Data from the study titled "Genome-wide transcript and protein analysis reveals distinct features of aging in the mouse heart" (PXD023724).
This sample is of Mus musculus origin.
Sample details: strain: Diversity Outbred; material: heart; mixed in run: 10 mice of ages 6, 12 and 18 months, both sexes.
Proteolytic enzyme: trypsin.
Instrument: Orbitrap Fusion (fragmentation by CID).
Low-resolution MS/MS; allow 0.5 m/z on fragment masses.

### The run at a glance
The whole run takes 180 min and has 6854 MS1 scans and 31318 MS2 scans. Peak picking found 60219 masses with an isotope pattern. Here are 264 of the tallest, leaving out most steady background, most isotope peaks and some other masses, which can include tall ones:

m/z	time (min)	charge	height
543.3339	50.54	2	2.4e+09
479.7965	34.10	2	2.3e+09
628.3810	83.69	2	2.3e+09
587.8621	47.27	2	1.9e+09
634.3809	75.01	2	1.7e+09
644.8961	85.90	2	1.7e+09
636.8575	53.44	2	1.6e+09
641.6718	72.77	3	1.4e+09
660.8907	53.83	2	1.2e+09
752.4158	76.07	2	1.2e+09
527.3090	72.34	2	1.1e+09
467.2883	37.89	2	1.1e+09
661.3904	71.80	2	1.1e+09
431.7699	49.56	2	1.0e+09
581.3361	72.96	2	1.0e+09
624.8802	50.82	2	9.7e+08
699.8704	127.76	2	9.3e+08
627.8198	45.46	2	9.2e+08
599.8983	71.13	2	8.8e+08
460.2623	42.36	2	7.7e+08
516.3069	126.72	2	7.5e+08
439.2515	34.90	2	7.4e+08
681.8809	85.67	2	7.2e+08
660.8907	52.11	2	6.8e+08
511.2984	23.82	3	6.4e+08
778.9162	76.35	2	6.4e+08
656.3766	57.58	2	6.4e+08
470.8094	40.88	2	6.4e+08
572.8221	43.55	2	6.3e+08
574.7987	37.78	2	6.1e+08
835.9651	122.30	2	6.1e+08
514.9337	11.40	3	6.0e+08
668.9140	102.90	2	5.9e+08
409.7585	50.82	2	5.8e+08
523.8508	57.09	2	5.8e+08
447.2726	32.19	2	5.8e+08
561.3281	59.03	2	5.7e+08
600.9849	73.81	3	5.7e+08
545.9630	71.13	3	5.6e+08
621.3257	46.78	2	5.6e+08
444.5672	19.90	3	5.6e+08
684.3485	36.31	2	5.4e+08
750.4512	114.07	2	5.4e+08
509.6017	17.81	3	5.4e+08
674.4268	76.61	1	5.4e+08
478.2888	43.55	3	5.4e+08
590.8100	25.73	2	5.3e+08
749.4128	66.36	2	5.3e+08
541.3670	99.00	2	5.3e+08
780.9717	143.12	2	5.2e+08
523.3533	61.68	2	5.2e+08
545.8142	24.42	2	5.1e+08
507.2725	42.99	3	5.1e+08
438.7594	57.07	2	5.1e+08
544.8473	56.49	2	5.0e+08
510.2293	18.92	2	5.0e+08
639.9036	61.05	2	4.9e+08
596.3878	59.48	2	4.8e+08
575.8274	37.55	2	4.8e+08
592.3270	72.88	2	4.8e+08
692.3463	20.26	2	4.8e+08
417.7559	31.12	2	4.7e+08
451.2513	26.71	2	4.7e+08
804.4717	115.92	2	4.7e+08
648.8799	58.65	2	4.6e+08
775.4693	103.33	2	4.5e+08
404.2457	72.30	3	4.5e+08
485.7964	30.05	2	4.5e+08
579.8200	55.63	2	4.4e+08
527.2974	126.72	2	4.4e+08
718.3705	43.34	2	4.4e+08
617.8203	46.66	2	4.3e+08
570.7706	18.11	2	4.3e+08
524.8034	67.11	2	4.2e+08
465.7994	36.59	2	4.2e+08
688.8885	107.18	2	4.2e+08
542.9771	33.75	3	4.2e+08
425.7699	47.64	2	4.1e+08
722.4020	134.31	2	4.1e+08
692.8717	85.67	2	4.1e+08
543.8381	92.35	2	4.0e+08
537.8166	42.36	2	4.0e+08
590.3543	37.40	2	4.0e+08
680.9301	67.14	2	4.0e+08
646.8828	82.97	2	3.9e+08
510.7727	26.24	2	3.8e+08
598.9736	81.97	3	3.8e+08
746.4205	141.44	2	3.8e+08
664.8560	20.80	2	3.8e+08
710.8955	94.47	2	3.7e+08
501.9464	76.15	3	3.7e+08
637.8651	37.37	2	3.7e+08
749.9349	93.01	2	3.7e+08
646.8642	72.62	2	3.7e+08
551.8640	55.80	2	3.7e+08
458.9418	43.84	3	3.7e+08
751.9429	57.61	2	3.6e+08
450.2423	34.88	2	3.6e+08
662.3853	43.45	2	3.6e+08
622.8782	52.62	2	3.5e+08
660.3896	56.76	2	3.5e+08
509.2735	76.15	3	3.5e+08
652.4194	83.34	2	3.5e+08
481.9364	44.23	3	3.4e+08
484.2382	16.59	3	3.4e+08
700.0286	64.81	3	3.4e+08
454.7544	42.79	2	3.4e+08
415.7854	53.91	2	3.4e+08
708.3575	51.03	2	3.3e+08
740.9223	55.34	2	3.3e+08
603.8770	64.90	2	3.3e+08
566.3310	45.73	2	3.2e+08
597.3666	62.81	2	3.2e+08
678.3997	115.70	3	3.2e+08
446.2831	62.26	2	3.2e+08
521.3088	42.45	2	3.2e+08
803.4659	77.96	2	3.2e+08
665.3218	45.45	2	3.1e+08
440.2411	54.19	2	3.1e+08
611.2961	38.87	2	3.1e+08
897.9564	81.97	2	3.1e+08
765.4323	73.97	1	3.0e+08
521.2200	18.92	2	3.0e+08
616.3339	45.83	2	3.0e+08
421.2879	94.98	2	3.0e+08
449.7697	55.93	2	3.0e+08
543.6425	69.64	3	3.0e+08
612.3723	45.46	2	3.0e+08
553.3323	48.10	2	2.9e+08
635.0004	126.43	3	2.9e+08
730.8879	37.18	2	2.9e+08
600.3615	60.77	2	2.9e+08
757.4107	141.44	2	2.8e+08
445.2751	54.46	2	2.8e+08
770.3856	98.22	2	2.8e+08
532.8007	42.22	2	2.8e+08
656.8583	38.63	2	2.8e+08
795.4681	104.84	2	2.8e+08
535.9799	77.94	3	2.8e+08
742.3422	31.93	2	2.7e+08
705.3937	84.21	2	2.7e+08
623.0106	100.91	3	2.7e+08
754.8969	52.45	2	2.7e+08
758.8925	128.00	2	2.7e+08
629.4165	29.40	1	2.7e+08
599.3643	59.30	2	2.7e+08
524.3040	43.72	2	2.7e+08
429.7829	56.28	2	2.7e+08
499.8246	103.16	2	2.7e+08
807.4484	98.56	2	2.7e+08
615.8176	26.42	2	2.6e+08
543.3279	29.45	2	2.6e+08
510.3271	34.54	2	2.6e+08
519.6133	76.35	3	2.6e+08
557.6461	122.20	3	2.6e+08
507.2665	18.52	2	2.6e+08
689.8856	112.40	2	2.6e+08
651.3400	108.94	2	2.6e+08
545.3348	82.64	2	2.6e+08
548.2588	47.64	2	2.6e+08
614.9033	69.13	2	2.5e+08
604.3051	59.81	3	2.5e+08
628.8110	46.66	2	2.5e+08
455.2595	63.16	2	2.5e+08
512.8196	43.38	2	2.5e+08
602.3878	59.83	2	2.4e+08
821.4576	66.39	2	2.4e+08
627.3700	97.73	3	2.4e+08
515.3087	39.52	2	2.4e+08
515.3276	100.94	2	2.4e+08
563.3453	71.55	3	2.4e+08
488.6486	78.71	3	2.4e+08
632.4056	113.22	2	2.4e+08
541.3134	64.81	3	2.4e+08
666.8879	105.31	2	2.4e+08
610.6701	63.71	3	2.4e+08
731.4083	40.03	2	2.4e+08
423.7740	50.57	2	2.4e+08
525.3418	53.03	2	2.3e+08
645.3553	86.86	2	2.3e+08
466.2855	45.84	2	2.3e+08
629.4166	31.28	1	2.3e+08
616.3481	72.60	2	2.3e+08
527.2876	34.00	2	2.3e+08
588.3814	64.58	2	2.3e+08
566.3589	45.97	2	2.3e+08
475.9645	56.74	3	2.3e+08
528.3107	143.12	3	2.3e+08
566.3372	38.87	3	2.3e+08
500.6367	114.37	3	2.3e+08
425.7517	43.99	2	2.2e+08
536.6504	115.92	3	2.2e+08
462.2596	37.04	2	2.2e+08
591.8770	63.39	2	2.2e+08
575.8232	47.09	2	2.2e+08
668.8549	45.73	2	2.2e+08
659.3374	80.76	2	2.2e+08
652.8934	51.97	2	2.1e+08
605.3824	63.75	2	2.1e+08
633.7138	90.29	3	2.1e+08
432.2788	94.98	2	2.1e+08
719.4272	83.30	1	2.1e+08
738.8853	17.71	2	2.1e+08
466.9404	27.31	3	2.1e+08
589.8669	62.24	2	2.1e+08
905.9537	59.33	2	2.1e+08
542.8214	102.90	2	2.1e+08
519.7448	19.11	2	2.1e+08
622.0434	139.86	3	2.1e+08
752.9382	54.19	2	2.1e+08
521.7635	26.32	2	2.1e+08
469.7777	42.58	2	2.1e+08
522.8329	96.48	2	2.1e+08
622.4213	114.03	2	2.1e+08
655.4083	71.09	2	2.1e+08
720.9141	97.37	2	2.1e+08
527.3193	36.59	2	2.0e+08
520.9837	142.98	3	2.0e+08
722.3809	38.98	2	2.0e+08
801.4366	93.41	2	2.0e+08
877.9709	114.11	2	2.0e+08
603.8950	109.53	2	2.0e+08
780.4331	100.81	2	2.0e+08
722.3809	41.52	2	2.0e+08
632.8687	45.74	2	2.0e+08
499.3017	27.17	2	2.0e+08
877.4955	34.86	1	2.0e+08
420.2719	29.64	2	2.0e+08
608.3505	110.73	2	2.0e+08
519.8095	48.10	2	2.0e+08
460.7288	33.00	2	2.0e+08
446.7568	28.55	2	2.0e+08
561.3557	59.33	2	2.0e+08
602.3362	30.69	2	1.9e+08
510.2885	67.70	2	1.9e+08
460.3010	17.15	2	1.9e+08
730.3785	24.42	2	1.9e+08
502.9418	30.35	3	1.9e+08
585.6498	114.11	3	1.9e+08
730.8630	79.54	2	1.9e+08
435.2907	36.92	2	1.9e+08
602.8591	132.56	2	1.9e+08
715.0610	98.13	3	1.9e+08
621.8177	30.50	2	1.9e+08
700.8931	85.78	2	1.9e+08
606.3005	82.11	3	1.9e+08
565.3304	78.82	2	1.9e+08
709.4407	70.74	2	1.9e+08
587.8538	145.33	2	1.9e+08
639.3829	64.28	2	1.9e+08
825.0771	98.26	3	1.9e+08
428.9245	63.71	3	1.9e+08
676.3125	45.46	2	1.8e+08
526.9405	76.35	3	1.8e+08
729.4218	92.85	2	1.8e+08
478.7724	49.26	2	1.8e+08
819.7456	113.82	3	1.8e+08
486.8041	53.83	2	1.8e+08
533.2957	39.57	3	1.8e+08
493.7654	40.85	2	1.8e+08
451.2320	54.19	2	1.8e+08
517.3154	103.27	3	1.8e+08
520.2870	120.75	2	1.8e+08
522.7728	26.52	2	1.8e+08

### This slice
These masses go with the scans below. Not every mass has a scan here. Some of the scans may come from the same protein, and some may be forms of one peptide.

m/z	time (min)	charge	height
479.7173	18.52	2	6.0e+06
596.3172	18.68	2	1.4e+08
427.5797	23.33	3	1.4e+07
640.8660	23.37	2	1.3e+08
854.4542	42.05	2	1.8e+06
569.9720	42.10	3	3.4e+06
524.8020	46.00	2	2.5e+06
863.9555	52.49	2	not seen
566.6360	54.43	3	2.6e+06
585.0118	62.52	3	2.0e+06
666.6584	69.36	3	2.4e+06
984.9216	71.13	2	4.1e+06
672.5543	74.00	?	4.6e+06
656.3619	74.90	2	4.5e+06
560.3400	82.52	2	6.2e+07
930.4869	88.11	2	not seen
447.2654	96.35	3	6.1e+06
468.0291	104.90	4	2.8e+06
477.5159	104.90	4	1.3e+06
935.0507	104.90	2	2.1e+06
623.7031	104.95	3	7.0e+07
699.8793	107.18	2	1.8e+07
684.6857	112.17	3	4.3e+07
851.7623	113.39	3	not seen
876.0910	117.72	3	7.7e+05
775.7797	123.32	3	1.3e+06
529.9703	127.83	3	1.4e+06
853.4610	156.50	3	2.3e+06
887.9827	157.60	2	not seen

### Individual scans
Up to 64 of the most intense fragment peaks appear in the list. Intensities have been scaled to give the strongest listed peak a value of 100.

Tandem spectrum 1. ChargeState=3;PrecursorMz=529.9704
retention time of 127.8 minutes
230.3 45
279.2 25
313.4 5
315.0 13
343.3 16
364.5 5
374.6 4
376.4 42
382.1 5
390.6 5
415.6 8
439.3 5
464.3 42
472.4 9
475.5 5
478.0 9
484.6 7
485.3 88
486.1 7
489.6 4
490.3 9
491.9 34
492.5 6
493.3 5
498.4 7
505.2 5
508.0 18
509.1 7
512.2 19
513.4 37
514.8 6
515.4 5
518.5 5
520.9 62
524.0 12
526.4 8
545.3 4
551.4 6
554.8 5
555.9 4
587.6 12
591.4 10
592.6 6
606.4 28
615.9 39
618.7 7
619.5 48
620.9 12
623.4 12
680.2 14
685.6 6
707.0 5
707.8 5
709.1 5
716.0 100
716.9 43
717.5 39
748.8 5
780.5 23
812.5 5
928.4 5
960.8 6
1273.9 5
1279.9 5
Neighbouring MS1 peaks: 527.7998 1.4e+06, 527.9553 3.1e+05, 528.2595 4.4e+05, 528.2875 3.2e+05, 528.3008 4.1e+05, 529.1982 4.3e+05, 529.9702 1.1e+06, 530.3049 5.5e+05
Match: [TMT6plex]-LFEVIETEK[TMT6plex] + a sodium ion in place of a proton (+21.982 Da) (site open)
Assignment confidence: very likely
Marked peaks: 315.0 = y3++, 343.3 = b1, 376.4 = y1, 485.3 = y6++, 490.3 = b2, 524.0 = precursor-H2O+++, 591.4 = a3, 619.5 = b3, 623.4 = y8++, 960.8 = b6

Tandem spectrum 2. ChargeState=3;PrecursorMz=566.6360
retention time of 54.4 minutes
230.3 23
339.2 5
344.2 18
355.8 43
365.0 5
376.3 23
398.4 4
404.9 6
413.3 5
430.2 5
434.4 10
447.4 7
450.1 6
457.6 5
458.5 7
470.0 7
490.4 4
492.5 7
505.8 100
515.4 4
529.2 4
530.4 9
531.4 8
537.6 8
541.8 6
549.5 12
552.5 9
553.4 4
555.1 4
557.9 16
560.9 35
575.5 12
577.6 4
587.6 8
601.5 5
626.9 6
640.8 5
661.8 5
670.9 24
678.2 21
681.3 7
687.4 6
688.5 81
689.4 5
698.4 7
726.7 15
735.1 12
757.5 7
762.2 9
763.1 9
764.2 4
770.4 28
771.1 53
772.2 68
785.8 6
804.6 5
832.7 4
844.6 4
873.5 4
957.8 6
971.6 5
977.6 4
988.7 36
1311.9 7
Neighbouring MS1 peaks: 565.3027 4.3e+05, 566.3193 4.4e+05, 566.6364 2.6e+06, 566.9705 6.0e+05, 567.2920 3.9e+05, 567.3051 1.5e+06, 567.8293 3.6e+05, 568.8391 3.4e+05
Match: unknown

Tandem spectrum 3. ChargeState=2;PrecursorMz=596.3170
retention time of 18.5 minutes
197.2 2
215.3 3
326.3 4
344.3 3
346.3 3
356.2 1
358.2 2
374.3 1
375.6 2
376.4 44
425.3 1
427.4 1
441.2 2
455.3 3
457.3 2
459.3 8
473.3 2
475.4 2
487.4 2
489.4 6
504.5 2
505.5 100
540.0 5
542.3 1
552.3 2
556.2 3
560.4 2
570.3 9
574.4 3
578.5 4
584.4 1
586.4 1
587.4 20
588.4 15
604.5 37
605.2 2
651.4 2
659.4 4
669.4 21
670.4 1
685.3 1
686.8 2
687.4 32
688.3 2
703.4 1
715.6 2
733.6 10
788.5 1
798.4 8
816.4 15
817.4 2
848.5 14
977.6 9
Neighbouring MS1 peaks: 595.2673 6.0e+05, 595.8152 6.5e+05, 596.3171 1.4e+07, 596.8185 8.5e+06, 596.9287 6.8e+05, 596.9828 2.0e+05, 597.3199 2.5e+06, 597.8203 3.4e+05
Match: LTEDEVEK[TMT6plex]
Assignment confidence: near certain
Marked peaks: 215.3 = b2, 326.3 = b3-H2O, 344.3 = b3, 376.4 = y1, 441.2 = b4-H2O, 459.3 = b4, 487.4 = y2-H2O, 489.4 = y6++, 505.5 = y2, 540.0 = y7++, 560.4 = a5, 570.3 = b5-H2O, 587.4 = precursor-H2O++, 604.5 = y3, 659.4 = a6, 669.4 = b6-H2O, 670.4 = b6-H2O iso1, 687.4 = b6, 688.3 = b6 iso1, 733.6 = y4, 798.4 = b7-H2O, 816.4 = b7, 817.4 = b7 iso1, 848.5 = y5, 977.6 = y6

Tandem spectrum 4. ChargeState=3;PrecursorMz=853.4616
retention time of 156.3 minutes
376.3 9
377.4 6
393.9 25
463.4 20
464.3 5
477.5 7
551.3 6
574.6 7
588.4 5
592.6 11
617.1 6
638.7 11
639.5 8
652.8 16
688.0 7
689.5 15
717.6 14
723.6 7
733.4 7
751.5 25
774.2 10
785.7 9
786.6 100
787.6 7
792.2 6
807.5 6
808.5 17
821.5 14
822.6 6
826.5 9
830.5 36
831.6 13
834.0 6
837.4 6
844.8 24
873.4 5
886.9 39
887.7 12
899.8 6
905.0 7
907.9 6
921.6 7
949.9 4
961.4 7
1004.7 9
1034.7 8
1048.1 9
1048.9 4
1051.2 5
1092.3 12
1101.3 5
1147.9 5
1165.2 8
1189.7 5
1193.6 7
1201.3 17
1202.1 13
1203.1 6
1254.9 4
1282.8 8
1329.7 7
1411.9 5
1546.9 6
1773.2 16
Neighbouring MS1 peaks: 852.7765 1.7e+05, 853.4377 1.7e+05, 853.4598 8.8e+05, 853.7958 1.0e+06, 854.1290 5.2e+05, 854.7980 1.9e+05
Match: no peptide assigned

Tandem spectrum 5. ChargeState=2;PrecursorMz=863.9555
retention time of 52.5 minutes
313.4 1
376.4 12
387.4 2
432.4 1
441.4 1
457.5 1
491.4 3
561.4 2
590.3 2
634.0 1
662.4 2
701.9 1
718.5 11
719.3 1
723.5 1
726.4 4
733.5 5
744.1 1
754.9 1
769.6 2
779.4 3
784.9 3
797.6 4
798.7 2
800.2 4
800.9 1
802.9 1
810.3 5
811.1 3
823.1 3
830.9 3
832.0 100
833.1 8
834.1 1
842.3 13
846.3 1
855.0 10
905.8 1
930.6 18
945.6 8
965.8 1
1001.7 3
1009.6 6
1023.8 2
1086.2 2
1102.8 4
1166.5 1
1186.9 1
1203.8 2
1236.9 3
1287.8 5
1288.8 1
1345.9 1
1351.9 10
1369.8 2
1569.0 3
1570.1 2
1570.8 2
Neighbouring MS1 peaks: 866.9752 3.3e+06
Match: [TMT6plex]-M[Oxidation]FTTAPDQVDK[TMT6plex]
Assignment confidence: near certain
Marked peaks: 376.4 = y1, 491.4 = y2, 718.5 = y4, 719.3 = y4 iso1, 726.4 = b4, 779.4 = b5-H2O, 797.6 = b5, 798.7 = b5 iso1, 855.0 = precursor-H2O++, 930.6 = y6, 1001.7 = y7, 1009.6 = b7, 1102.8 = y8, 1236.9 = b9, 1351.9 = b10

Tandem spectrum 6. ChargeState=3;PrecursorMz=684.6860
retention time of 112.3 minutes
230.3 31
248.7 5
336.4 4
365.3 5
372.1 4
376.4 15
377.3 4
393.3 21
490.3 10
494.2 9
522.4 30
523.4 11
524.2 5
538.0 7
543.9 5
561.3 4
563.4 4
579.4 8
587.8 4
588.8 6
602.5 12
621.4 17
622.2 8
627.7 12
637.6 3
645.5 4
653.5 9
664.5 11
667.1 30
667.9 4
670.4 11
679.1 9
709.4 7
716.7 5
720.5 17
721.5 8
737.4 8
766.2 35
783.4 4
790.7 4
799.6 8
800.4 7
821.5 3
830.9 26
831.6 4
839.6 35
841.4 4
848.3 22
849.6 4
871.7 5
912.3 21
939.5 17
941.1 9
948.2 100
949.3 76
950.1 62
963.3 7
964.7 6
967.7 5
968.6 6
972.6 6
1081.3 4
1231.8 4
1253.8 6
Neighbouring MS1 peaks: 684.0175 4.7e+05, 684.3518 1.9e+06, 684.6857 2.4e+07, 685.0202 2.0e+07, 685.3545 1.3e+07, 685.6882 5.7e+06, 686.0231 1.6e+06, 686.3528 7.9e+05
Match: [TMT6plex]-YEGGYPALTEVMNK[TMT6plex] with a sodium ion in place of a proton (+21.982 Da); the site is not settled
Assignment confidence: very likely
Marked peaks: 365.3 = a1, 376.4 = y1, 377.3 = y1 iso1, 393.3 = b1, 490.3 = y2, 522.4 = b2, 523.4 = b2 iso1, 579.4 = b3, 621.4 = y3, 627.7 = y9++, 667.1 = b10++, 679.1 = precursor-H2O+++, 720.5 = y4, 721.5 = y4 iso1, 737.4 = y11++, 766.2 = y12++, 799.6 = b5, 821.5 = y13-H2O++, 871.7 = y5, 967.7 = b7, 972.6 = y6, 1253.8 = y9

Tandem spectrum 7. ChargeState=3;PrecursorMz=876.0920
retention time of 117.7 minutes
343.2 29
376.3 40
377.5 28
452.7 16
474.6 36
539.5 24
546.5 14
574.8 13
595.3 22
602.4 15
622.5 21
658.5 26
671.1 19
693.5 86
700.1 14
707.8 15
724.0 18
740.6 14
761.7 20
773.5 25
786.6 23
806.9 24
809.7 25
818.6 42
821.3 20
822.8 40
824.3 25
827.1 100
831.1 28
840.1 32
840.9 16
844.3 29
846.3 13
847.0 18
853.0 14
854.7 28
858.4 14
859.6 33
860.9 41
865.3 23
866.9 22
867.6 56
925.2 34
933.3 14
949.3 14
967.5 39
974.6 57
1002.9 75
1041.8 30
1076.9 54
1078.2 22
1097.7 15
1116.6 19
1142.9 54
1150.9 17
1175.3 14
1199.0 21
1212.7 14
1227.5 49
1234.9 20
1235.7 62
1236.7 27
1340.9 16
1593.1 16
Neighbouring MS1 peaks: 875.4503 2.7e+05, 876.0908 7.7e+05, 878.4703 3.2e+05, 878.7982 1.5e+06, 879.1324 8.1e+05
Match: [TMT6plex]-LMAGQEDSNGC[Carbamidomethyl]INYEAFVK[TMT6plex] with a sodium ion in place of a proton (+21.982 Da) (unlocalised)
Assignment confidence: very likely
Marked peaks: 343.2 = b1, 376.3 = y1, 474.6 = b2, 602.4 = b4, 622.5 = y3, 693.5 = y4, 827.1 = y12++, 859.6 = b6, 949.3 = y14++, 967.5 = b15++, 974.6 = b7, 1002.9 = b16++, 1041.8 = y16++, 1076.9 = b17++ or y17++, 1142.9 = y18++, 1234.9 = y8

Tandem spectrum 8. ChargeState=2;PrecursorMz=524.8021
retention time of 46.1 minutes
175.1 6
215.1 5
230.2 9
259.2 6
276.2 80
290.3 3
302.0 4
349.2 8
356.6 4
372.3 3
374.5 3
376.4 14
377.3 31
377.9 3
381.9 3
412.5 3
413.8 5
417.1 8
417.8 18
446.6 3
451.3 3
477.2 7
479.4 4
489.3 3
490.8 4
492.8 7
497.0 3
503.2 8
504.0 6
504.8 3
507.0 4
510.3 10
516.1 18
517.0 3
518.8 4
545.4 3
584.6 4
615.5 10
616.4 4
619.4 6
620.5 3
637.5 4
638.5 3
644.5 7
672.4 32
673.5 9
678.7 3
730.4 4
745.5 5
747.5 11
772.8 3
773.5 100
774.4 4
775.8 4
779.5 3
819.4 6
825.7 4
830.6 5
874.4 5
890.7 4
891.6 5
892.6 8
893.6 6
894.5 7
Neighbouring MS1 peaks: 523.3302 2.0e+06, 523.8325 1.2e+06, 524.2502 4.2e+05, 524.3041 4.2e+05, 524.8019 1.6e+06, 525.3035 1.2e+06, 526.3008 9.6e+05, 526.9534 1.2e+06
Match: [TMT6plex]-FPAVETR
Assignment confidence: toss-up
Marked peaks: 175.1 = y1, 259.2 = y2-NH3, 276.2 = y2, 349.2 = a1, 377.3 = b1, 516.1 = precursor-H2O++, 545.4 = b3, 644.5 = b4, 672.4 = y6, 673.5 = y6 iso1, 745.5 = a5, 773.5 = b5, 774.4 = b5 iso1

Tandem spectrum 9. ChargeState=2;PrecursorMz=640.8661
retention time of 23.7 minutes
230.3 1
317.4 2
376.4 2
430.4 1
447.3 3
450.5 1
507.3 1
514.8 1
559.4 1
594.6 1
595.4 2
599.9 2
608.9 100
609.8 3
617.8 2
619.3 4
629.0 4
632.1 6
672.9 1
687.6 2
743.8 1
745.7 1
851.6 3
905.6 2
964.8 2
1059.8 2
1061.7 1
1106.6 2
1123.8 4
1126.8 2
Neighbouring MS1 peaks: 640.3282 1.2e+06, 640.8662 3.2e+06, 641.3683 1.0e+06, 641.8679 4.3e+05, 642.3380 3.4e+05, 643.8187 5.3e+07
Match: [TMT6plex]-SLEQM[Oxidation]AK[TMT6plex]
Assignment confidence: very likely
Marked peaks: 376.4 = y1, 447.3 = y2, 632.1 = precursor-H2O++, 851.6 = y5, 905.6 = b6

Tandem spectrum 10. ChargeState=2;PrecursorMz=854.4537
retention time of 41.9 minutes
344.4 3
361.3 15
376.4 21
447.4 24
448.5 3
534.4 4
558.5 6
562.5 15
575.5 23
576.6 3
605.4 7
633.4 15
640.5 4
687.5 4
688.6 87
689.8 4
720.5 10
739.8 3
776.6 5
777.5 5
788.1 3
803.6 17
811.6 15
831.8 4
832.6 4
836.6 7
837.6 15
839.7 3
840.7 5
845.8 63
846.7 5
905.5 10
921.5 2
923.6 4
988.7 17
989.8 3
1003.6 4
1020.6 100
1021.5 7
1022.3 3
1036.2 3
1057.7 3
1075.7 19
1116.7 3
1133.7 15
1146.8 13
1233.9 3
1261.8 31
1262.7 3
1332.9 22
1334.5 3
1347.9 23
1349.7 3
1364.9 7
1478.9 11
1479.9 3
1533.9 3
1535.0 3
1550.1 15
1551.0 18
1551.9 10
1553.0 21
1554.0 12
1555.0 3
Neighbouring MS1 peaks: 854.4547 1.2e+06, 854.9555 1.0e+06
Match: [TMT6plex]-NW[Dioxidation]ASGQDLQAK[TMT6plex]
Assignment confidence: very likely
Marked peaks: 344.4 = b1, 376.4 = y1, 447.4 = y2, 448.5 = y2 iso1, 534.4 = a2, 558.5 = y3-NH3, 562.5 = b2, 575.5 = y3, 576.6 = y3 iso1, 605.4 = a3, 633.4 = b3, 688.6 = y4, 689.8 = y4 iso1, 720.5 = b4, 777.5 = b5, 803.6 = y5, 845.8 = precursor-H2O++, 905.5 = b6, 988.7 = y7, 989.8 = y7 iso1, 1003.6 = b7-NH3, 1020.6 = b7, 1021.5 = b7 iso1, 1057.7 = y8-H2O, 1075.7 = y8, 1116.7 = b8-NH3, 1133.7 = b8, 1146.8 = y9, 1261.8 = b9, 1262.7 = b9 iso1, 1332.9 = b10, 1347.9 = y10-NH3, 1364.9 = y10

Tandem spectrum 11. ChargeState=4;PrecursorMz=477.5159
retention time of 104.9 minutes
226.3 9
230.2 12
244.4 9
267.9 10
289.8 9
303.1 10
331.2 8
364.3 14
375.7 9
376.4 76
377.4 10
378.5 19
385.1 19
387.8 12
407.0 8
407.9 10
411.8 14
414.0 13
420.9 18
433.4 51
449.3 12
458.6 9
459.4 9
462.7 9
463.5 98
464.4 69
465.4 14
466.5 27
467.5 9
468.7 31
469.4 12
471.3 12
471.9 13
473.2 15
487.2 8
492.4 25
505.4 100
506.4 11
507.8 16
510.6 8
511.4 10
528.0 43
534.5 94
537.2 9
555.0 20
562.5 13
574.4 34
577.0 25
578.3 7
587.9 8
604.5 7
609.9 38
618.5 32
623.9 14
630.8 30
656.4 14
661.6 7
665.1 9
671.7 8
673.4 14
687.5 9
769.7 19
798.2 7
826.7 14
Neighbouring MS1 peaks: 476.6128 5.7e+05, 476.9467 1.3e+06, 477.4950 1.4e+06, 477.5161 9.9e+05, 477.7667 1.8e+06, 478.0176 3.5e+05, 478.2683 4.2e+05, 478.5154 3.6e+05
Match: [TMT6plex]-QLFHPEQLITGK[TMT6plex] and a calcium ion in place of two protons (+37.947 Da), position not fixed by the fragments
Assignment confidence: very likely
Marked peaks: 376.4 = y1, 377.4 = y1 iso1, 378.5 = b4++, 433.4 = y2, 471.3 = b2, 473.2 = precursor-H2O++++, 510.6 = b6++, 534.5 = y3, 574.4 = b7++, 577.0 = y8++, 618.5 = b3, 630.8 = b8++, 687.5 = b9++

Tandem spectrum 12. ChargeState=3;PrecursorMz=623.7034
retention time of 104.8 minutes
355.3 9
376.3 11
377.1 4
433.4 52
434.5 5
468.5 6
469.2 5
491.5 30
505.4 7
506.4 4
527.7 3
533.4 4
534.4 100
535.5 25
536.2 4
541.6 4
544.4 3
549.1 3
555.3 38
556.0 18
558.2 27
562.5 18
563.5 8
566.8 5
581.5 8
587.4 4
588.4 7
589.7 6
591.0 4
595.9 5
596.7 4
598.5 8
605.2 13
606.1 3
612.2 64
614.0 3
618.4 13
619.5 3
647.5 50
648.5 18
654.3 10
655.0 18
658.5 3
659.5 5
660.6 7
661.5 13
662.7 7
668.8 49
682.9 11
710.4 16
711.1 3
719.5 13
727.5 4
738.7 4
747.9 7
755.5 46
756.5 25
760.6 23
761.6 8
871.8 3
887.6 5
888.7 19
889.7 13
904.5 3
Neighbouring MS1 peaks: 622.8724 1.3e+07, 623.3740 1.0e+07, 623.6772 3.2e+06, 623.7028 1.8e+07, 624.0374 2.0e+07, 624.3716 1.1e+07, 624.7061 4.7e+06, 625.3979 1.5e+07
Against scan 11, this peptide measures about 37.95 Da lighter. Shared peaks include that scan's b3, y1, y2 and y3. Shifted by that mass, divided by the ion's charge: scan 11's b6++ to 491.5, b7++ to 555.3, b8++ to 612.2, b9++ to 668.8, y8++ to 558.2.
Match: [TMT6plex]-QLFHPEQLITGK[TMT6plex]
Assignment confidence: near certain
Marked peaks: 376.3 = y1, 377.1 = y1 iso1, 433.4 = y2, 434.5 = y2 iso1, 491.5 = b6++, 534.4 = y3, 535.5 = y3 iso1, 555.3 = b7++, 558.2 = y8++, 612.2 = b8++, 618.4 = b3, 619.5 = b3 iso1, 647.5 = y4, 648.5 = y4 iso1, 668.8 = b9++, 755.5 = b4, 760.6 = y5, 761.6 = y5 iso1, 888.7 = y6, 889.7 = y6 iso1

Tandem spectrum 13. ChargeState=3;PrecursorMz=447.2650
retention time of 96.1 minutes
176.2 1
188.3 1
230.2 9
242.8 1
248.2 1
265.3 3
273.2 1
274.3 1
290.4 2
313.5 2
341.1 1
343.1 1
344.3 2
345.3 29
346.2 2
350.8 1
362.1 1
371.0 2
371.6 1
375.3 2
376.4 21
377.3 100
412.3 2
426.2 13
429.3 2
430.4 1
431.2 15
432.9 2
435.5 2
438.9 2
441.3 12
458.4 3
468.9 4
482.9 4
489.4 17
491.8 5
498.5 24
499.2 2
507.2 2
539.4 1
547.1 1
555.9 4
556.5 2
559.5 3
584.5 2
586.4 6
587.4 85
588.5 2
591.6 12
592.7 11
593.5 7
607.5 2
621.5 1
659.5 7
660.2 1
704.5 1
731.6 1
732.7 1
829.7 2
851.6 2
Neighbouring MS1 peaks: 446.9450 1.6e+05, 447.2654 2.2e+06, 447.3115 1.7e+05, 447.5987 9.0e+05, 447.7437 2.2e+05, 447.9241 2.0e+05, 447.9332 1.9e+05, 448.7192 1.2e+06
Match: [TMT6plex]-DLTEYLK[TMT6plex]
Assignment confidence: likely
Alternative assignments: [TMT6plex]-SIEEYLK[TMT6plex] (long shot)
Marked peaks (top candidate): 345.3 = b1, 376.4 = y1, 426.2 = b5++, 458.4 = b2, 482.9 = b6++, 489.4 = y2, 498.5 = y6++, 559.5 = b3, 851.6 = b5

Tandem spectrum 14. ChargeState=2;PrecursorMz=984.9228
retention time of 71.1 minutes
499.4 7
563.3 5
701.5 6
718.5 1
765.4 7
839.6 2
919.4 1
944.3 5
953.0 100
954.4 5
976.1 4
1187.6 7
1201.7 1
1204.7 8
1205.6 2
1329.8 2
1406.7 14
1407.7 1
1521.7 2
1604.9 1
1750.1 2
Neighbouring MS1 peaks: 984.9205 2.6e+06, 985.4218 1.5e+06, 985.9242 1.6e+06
Match: [TMT6plex]-AM[Oxidation]DSDW[Dioxidation]FAQNYMGR
Assignment confidence: toss-up
Marked peaks: 563.3 = b3, 765.4 = b5, 976.1 = precursor-H2O++, 1187.6 = y9-NH3, 1201.7 = b8, 1204.7 = y9, 1205.6 = y9 iso1, 1329.8 = b9, 1406.7 = y11, 1407.7 = y11 iso1

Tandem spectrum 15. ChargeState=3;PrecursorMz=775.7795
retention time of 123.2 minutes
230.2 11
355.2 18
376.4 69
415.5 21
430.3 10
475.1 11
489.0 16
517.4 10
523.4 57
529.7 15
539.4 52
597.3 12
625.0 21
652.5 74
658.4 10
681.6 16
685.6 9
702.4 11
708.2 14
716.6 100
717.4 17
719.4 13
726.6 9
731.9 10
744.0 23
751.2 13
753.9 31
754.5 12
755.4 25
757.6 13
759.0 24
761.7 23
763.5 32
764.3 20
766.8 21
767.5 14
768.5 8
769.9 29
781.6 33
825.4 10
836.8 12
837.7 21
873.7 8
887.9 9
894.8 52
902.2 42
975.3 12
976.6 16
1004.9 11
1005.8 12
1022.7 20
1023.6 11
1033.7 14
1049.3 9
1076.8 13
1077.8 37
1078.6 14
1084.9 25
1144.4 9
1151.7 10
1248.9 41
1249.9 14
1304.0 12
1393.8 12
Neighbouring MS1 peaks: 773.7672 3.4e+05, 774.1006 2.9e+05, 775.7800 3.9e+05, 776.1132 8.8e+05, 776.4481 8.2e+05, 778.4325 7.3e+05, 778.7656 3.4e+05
Match: [TMT6plex]-K[TMT6plex]IEFTPEQIEEFK[TMT6plex]
Assignment confidence: near certain
Marked peaks: 376.4 = y1, 415.5 = b3++, 489.0 = b4++, 523.4 = y2, 539.4 = b5++, 625.0 = y8++, 652.5 = y3, 716.6 = b8++, 763.5 = y4-H2O, 764.3 = y4-H2O iso1, 769.9 = precursor-H2O+++, 781.6 = y4, 837.7 = b10++, 894.8 = y5, 902.2 = b11++, 976.6 = b4, 1022.7 = y6, 1023.6 = y6 iso1, 1077.8 = b5, 1078.6 = b5 iso1, 1151.7 = y7, 1248.9 = y8, 1249.9 = y8 iso1, 1304.0 = b7

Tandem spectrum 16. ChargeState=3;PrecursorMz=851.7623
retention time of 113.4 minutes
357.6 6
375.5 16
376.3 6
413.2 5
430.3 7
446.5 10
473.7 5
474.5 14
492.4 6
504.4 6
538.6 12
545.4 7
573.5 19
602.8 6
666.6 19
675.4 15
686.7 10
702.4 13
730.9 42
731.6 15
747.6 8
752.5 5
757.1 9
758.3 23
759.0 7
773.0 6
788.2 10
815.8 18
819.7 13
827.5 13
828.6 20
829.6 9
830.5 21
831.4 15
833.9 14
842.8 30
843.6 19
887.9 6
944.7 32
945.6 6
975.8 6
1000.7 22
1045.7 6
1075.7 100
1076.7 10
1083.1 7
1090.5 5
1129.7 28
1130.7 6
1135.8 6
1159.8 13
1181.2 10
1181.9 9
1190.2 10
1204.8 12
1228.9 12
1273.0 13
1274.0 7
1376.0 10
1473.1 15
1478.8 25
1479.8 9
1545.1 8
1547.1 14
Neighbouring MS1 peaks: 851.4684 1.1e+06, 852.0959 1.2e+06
Match: [TMT6plex]-SGQALAAFC[Carbamidomethyl]LTEPSSGSDVASIR
Assignment confidence: near certain
Marked peaks: 375.5 = y3, 376.3 = y3 iso1, 446.5 = y4, 474.5 = a3, 538.6 = y11++, 573.5 = b4, 602.8 = y12++, 666.6 = b11-H2O++, 675.4 = b11++, 686.7 = b5, 730.9 = b12-H2O++, 747.6 = y7, 828.6 = b7, 829.6 = b7 iso1, 975.8 = b8, 1045.7 = b19-H2O++, 1075.7 = y11, 1076.7 = y11 iso1, 1135.8 = b9, 1181.2 = b22-H2O++, 1190.2 = b22++, 1204.8 = y12, 1478.8 = b12, 1479.8 = b12 iso1

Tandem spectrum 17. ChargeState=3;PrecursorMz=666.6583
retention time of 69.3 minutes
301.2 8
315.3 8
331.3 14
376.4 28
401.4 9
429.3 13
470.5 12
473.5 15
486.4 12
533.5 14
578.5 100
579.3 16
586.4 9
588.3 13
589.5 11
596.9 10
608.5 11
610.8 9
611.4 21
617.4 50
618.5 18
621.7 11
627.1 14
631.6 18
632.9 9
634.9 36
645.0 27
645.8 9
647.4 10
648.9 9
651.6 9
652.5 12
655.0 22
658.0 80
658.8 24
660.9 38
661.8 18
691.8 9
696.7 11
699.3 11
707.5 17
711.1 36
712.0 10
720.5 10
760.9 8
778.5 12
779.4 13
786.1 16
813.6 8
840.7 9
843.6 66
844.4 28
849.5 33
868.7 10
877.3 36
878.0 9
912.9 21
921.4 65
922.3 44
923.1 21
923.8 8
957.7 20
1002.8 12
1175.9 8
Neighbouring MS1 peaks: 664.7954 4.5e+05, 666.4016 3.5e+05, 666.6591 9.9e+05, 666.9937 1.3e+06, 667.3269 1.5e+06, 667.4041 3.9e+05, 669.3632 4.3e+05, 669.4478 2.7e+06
Match: [TMT6plex]-AQGMPEGGGALAEGFQAR plus a sodium ion in place of a proton (+21.982 Da), site not determined
Assignment confidence: toss-up
Marked peaks: 301.2 = b1, 429.3 = b2, 486.4 = b3, 578.5 = y5, 579.3 = y5 iso1, 610.8 = b11++, 617.4 = b4, 618.5 = b4 iso1, 660.9 = precursor-H2O+++, 707.5 = y6, 711.1 = b13++, 778.5 = y7, 849.5 = y17++, 877.3 = b16++

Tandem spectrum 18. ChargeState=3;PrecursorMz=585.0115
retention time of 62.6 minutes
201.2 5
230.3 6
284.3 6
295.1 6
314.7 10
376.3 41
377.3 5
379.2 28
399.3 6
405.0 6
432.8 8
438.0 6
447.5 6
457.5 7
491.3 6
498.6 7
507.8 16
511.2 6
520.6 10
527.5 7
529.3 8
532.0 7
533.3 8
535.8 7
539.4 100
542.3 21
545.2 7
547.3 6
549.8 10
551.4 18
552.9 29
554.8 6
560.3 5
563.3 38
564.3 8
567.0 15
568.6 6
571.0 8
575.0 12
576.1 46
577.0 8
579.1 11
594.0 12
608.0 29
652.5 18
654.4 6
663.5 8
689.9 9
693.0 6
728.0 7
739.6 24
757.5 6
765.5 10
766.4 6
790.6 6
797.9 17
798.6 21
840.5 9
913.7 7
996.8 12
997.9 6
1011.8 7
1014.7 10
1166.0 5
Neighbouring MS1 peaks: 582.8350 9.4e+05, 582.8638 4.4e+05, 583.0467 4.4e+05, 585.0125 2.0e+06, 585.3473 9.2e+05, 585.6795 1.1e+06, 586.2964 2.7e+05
Match: [TMT6plex]-IREEGVTSLYK[TMT6plex]
Assignment confidence: near certain
Marked peaks: 314.7 = b3++, 376.3 = y1, 377.3 = y1 iso1, 379.2 = b4++, 457.5 = b6++, 507.8 = b7++, 539.4 = y2, 542.3 = b8-H2O++, 551.4 = b8++, 563.3 = y8++, 579.1 = precursor-H2O+++, 608.0 = b9++, 652.5 = y3, 689.9 = b10++, 739.6 = y4, 757.5 = b4, 840.5 = y5, 913.7 = b6, 996.8 = y7, 997.9 = y7 iso1, 1014.7 = b7

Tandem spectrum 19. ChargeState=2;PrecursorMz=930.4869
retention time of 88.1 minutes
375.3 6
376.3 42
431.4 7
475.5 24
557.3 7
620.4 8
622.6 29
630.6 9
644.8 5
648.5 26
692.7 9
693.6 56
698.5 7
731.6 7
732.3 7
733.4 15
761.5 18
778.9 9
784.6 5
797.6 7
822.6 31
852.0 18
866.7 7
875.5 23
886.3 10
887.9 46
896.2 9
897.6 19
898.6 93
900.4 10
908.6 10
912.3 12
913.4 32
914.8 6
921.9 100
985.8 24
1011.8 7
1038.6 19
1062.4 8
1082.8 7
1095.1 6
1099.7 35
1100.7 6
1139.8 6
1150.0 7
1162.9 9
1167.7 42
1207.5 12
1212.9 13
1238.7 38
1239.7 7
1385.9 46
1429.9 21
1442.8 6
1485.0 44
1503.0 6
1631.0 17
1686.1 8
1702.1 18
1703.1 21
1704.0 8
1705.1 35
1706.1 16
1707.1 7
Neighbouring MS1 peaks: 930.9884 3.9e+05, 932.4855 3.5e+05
Against scan 7, the neutral mass is about 766.29 Da lighter. Shared peaks include that scan's y1, y3 and y4.
Match: [TMT6plex]-SNGC[Carbamidomethyl]INYEAFVK[TMT6plex]
Assignment confidence: near certain
Marked peaks: 376.3 = y1, 431.4 = b2, 475.5 = y2, 620.4 = a4, 622.6 = y3, 648.5 = b4, 693.6 = y4, 761.5 = b5, 822.6 = y5, 875.5 = b6, 921.9 = precursor-H2O++, 985.8 = y6, 1038.6 = b7, 1082.8 = y7-NH3, 1099.7 = y7, 1100.7 = y7 iso1, 1139.8 = a8, 1167.7 = b8, 1212.9 = y8, 1238.7 = b9, 1239.7 = b9 iso1, 1385.9 = b10, 1429.9 = y10, 1485.0 = b11

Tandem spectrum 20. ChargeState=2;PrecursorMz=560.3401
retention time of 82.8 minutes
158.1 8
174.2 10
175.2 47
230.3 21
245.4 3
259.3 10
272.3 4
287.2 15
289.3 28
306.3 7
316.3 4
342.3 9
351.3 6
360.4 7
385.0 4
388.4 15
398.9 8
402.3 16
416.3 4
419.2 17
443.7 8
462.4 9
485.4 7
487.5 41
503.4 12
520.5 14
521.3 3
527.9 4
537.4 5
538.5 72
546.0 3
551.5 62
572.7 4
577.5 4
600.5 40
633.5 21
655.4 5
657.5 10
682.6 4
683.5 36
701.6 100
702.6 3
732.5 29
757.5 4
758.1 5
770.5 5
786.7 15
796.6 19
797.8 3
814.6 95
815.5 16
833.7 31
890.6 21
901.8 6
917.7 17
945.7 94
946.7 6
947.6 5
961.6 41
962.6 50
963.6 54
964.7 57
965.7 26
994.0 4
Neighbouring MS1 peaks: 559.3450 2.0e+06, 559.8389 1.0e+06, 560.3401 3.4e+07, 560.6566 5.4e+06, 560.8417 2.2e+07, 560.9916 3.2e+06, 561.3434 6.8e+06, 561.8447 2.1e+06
Match: [TMT6plex]-GTVLTLMR
Assignment confidence: near certain
Marked peaks: 158.1 = y1-NH3, 175.2 = y1, 259.3 = a1, 287.2 = b1, 289.3 = y2-NH3, 306.3 = y2, 360.4 = a2, 388.4 = b2, 402.3 = y3-NH3, 419.2 = y3, 487.5 = b3, 503.4 = y4-NH3, 520.5 = y4, 521.3 = y4 iso1, 551.5 = precursor-H2O++, 600.5 = b4, 633.5 = y5, 683.5 = b5-H2O, 701.6 = b5, 702.6 = b5 iso1, 732.5 = y6, 796.6 = b6-H2O, 797.8 = b6-H2O iso1, 814.6 = b6, 815.5 = b6 iso1, 833.7 = y7, 917.7 = a7, 945.7 = b7, 946.7 = b7 iso1

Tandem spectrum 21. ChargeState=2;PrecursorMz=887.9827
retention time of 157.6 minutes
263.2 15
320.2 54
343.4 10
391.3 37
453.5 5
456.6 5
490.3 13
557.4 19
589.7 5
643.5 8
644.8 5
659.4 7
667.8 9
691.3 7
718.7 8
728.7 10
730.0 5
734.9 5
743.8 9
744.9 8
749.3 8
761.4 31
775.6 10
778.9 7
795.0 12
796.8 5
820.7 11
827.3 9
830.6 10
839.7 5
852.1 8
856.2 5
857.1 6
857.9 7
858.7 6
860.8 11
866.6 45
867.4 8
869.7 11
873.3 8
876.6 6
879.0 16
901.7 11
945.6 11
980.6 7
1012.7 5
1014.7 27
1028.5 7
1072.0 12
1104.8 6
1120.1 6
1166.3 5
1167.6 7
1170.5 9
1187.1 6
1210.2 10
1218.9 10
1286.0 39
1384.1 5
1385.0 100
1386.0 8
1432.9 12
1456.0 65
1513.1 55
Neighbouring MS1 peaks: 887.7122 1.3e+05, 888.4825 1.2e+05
Match: [TMT6plex]-IPNIYAIGDVVAGPM[Oxidation]
Assignment confidence: near certain
Marked peaks: 263.2 = y2, 320.2 = y3, 343.4 = b1, 391.3 = y4, 490.3 = y5, 761.4 = y8, 830.6 = b5, 879.0 = precursor-H2O++, 901.7 = b6, 945.6 = y10, 1014.7 = b7, 1286.0 = b10, 1385.0 = b11, 1386.0 = b11 iso1, 1432.9 = y14, 1456.0 = b12, 1513.1 = b13

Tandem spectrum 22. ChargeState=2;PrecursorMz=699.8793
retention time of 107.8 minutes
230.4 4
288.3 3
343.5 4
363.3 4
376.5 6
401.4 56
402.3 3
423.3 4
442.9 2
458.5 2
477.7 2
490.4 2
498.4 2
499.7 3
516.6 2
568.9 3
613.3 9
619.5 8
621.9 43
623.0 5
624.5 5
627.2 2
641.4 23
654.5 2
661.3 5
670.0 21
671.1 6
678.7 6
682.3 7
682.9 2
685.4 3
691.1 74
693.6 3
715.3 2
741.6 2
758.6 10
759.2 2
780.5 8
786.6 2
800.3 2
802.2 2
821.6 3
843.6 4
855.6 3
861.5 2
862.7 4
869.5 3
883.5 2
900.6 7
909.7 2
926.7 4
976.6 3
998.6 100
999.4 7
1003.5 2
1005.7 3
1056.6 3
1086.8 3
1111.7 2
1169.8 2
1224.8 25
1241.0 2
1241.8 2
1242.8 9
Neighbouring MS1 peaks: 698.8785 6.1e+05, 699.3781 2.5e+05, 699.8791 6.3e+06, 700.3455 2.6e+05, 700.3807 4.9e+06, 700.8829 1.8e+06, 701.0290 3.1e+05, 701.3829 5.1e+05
Match: [TMT6plex]-IFEGANDILR with a sodium ion in place of a proton (+21.982 Da); the site is not settled
Assignment confidence: very likely
Marked peaks: 288.3 = y2, 401.4 = y3, 402.3 = y3 iso1, 498.4 = y4-H2O, 613.3 = a3 or y5-NH3, 641.4 = b3, 691.1 = precursor-H2O++, 758.6 = y7, 855.6 = a6, 883.5 = b6, 909.7 = y8, 998.6 = b7, 999.4 = b7 iso1, 1056.6 = y9, 1111.7 = b8, 1224.8 = b9

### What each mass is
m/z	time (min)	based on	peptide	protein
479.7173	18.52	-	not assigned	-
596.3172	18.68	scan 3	LTEDEVEK[TMT6plex]	Myl3
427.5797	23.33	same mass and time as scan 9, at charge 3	[TMT6plex]-SLEQM[Oxidation]AK[TMT6plex]	Hadhb
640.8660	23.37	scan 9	[TMT6plex]-SLEQM[Oxidation]AK[TMT6plex]	Hadhb
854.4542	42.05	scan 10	[TMT6plex]-NW[Dioxidation]ASGQDLQAK[TMT6plex]	Ndufa7
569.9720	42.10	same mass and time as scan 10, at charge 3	[TMT6plex]-NW[Dioxidation]ASGQDLQAK[TMT6plex]	Ndufa7
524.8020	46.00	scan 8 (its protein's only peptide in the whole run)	[TMT6plex]-FPAVETR (only a guess)	Nckap1, if the peptide is right (rests on one peptide)
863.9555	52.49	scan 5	[TMT6plex]-M[Oxidation]FTTAPDQVDK[TMT6plex]	Cp
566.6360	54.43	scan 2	not assigned	-
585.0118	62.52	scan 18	[TMT6plex]-IREEGVTSLYK[TMT6plex]	Slc25a20
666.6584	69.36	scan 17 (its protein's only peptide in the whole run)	[TMT6plex]-AQGMPEGGGALAEGFQAR with a sodium ion in place of a proton (+21.982 Da); the site is not settled (only a guess)	Mfn1, if the peptide is right (rests on one peptide)
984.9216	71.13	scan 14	[TMT6plex]-AM[Oxidation]DSDW[Dioxidation]FAQNYMGR (only a guess)	Hadhb, if the peptide is right
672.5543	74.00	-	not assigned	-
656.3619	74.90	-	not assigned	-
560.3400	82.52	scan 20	[TMT6plex]-GTVLTLMR	Slc25a20
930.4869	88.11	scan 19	[TMT6plex]-SNGC[Carbamidomethyl]INYEAFVK[TMT6plex]	Myl3 (or a close relative)
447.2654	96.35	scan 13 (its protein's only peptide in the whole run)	[TMT6plex]-DLTEYLK[TMT6plex] (uncertain)	Pds5a (or a close relative), if the peptide is right (rests on one peptide)
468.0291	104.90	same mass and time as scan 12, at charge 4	[TMT6plex]-QLFHPEQLITGK[TMT6plex]	Tuba1a (or a close relative)
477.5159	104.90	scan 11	[TMT6plex]-QLFHPEQLITGK[TMT6plex] + a calcium ion in place of two protons (+37.947 Da) (site open)	Tuba1a (or a close relative)
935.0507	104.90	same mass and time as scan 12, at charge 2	[TMT6plex]-QLFHPEQLITGK[TMT6plex]	Tuba1a (or a close relative)
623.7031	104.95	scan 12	[TMT6plex]-QLFHPEQLITGK[TMT6plex]	Tuba1a (or a close relative)
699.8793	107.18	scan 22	[TMT6plex]-IFEGANDILR, carrying a sodium ion in place of a proton (+21.982 Da) at an undetermined site	Acadvl
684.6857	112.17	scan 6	[TMT6plex]-YEGGYPALTEVMNK[TMT6plex] plus a sodium ion in place of a proton (+21.982 Da), site not determined	Nipsnap2
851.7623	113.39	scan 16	[TMT6plex]-SGQALAAFC[Carbamidomethyl]LTEPSSGSDVASIR	Acadvl
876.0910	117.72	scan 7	[TMT6plex]-LMAGQEDSNGC[Carbamidomethyl]INYEAFVK[TMT6plex], carrying a sodium ion in place of a proton (+21.982 Da) at an undetermined site	Myl3
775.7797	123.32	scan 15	[TMT6plex]-K[TMT6plex]IEFTPEQIEEFK[TMT6plex]	Myl3
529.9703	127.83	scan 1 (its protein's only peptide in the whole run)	[TMT6plex]-LFEVIETEK[TMT6plex] plus a sodium ion in place of a proton (+21.982 Da), site not determined	Mark1 (or a close relative) (rests on one peptide)
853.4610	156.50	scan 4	not assigned	-
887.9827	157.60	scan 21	[TMT6plex]-IPNIYAIGDVVAGPM[Oxidation]	Dld

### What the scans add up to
- Scans 3, 7, 15 and 19: 4 peptides of Myosin light chain 3 (Myl3, P09542). These scans cover residues 52-64 and 173-199 of its 204 residues. 1 of the peptides could also come from a close relative.
- Scans 16 and 22: 2 peptides of Very long-chain specific acyl-CoA dehydrogenase, mitochondrial (Acadvl, P50544). These scans cover residues 208-230 and 461-470 of its 656 residues.
- Scans 18 and 20: 2 peptides of Mitochondrial carnitine/acylcarnitine carrier protein (Slc25a20, Q9Z2Z6). These scans cover residues 171-178 and 257-267 of its 301 residues.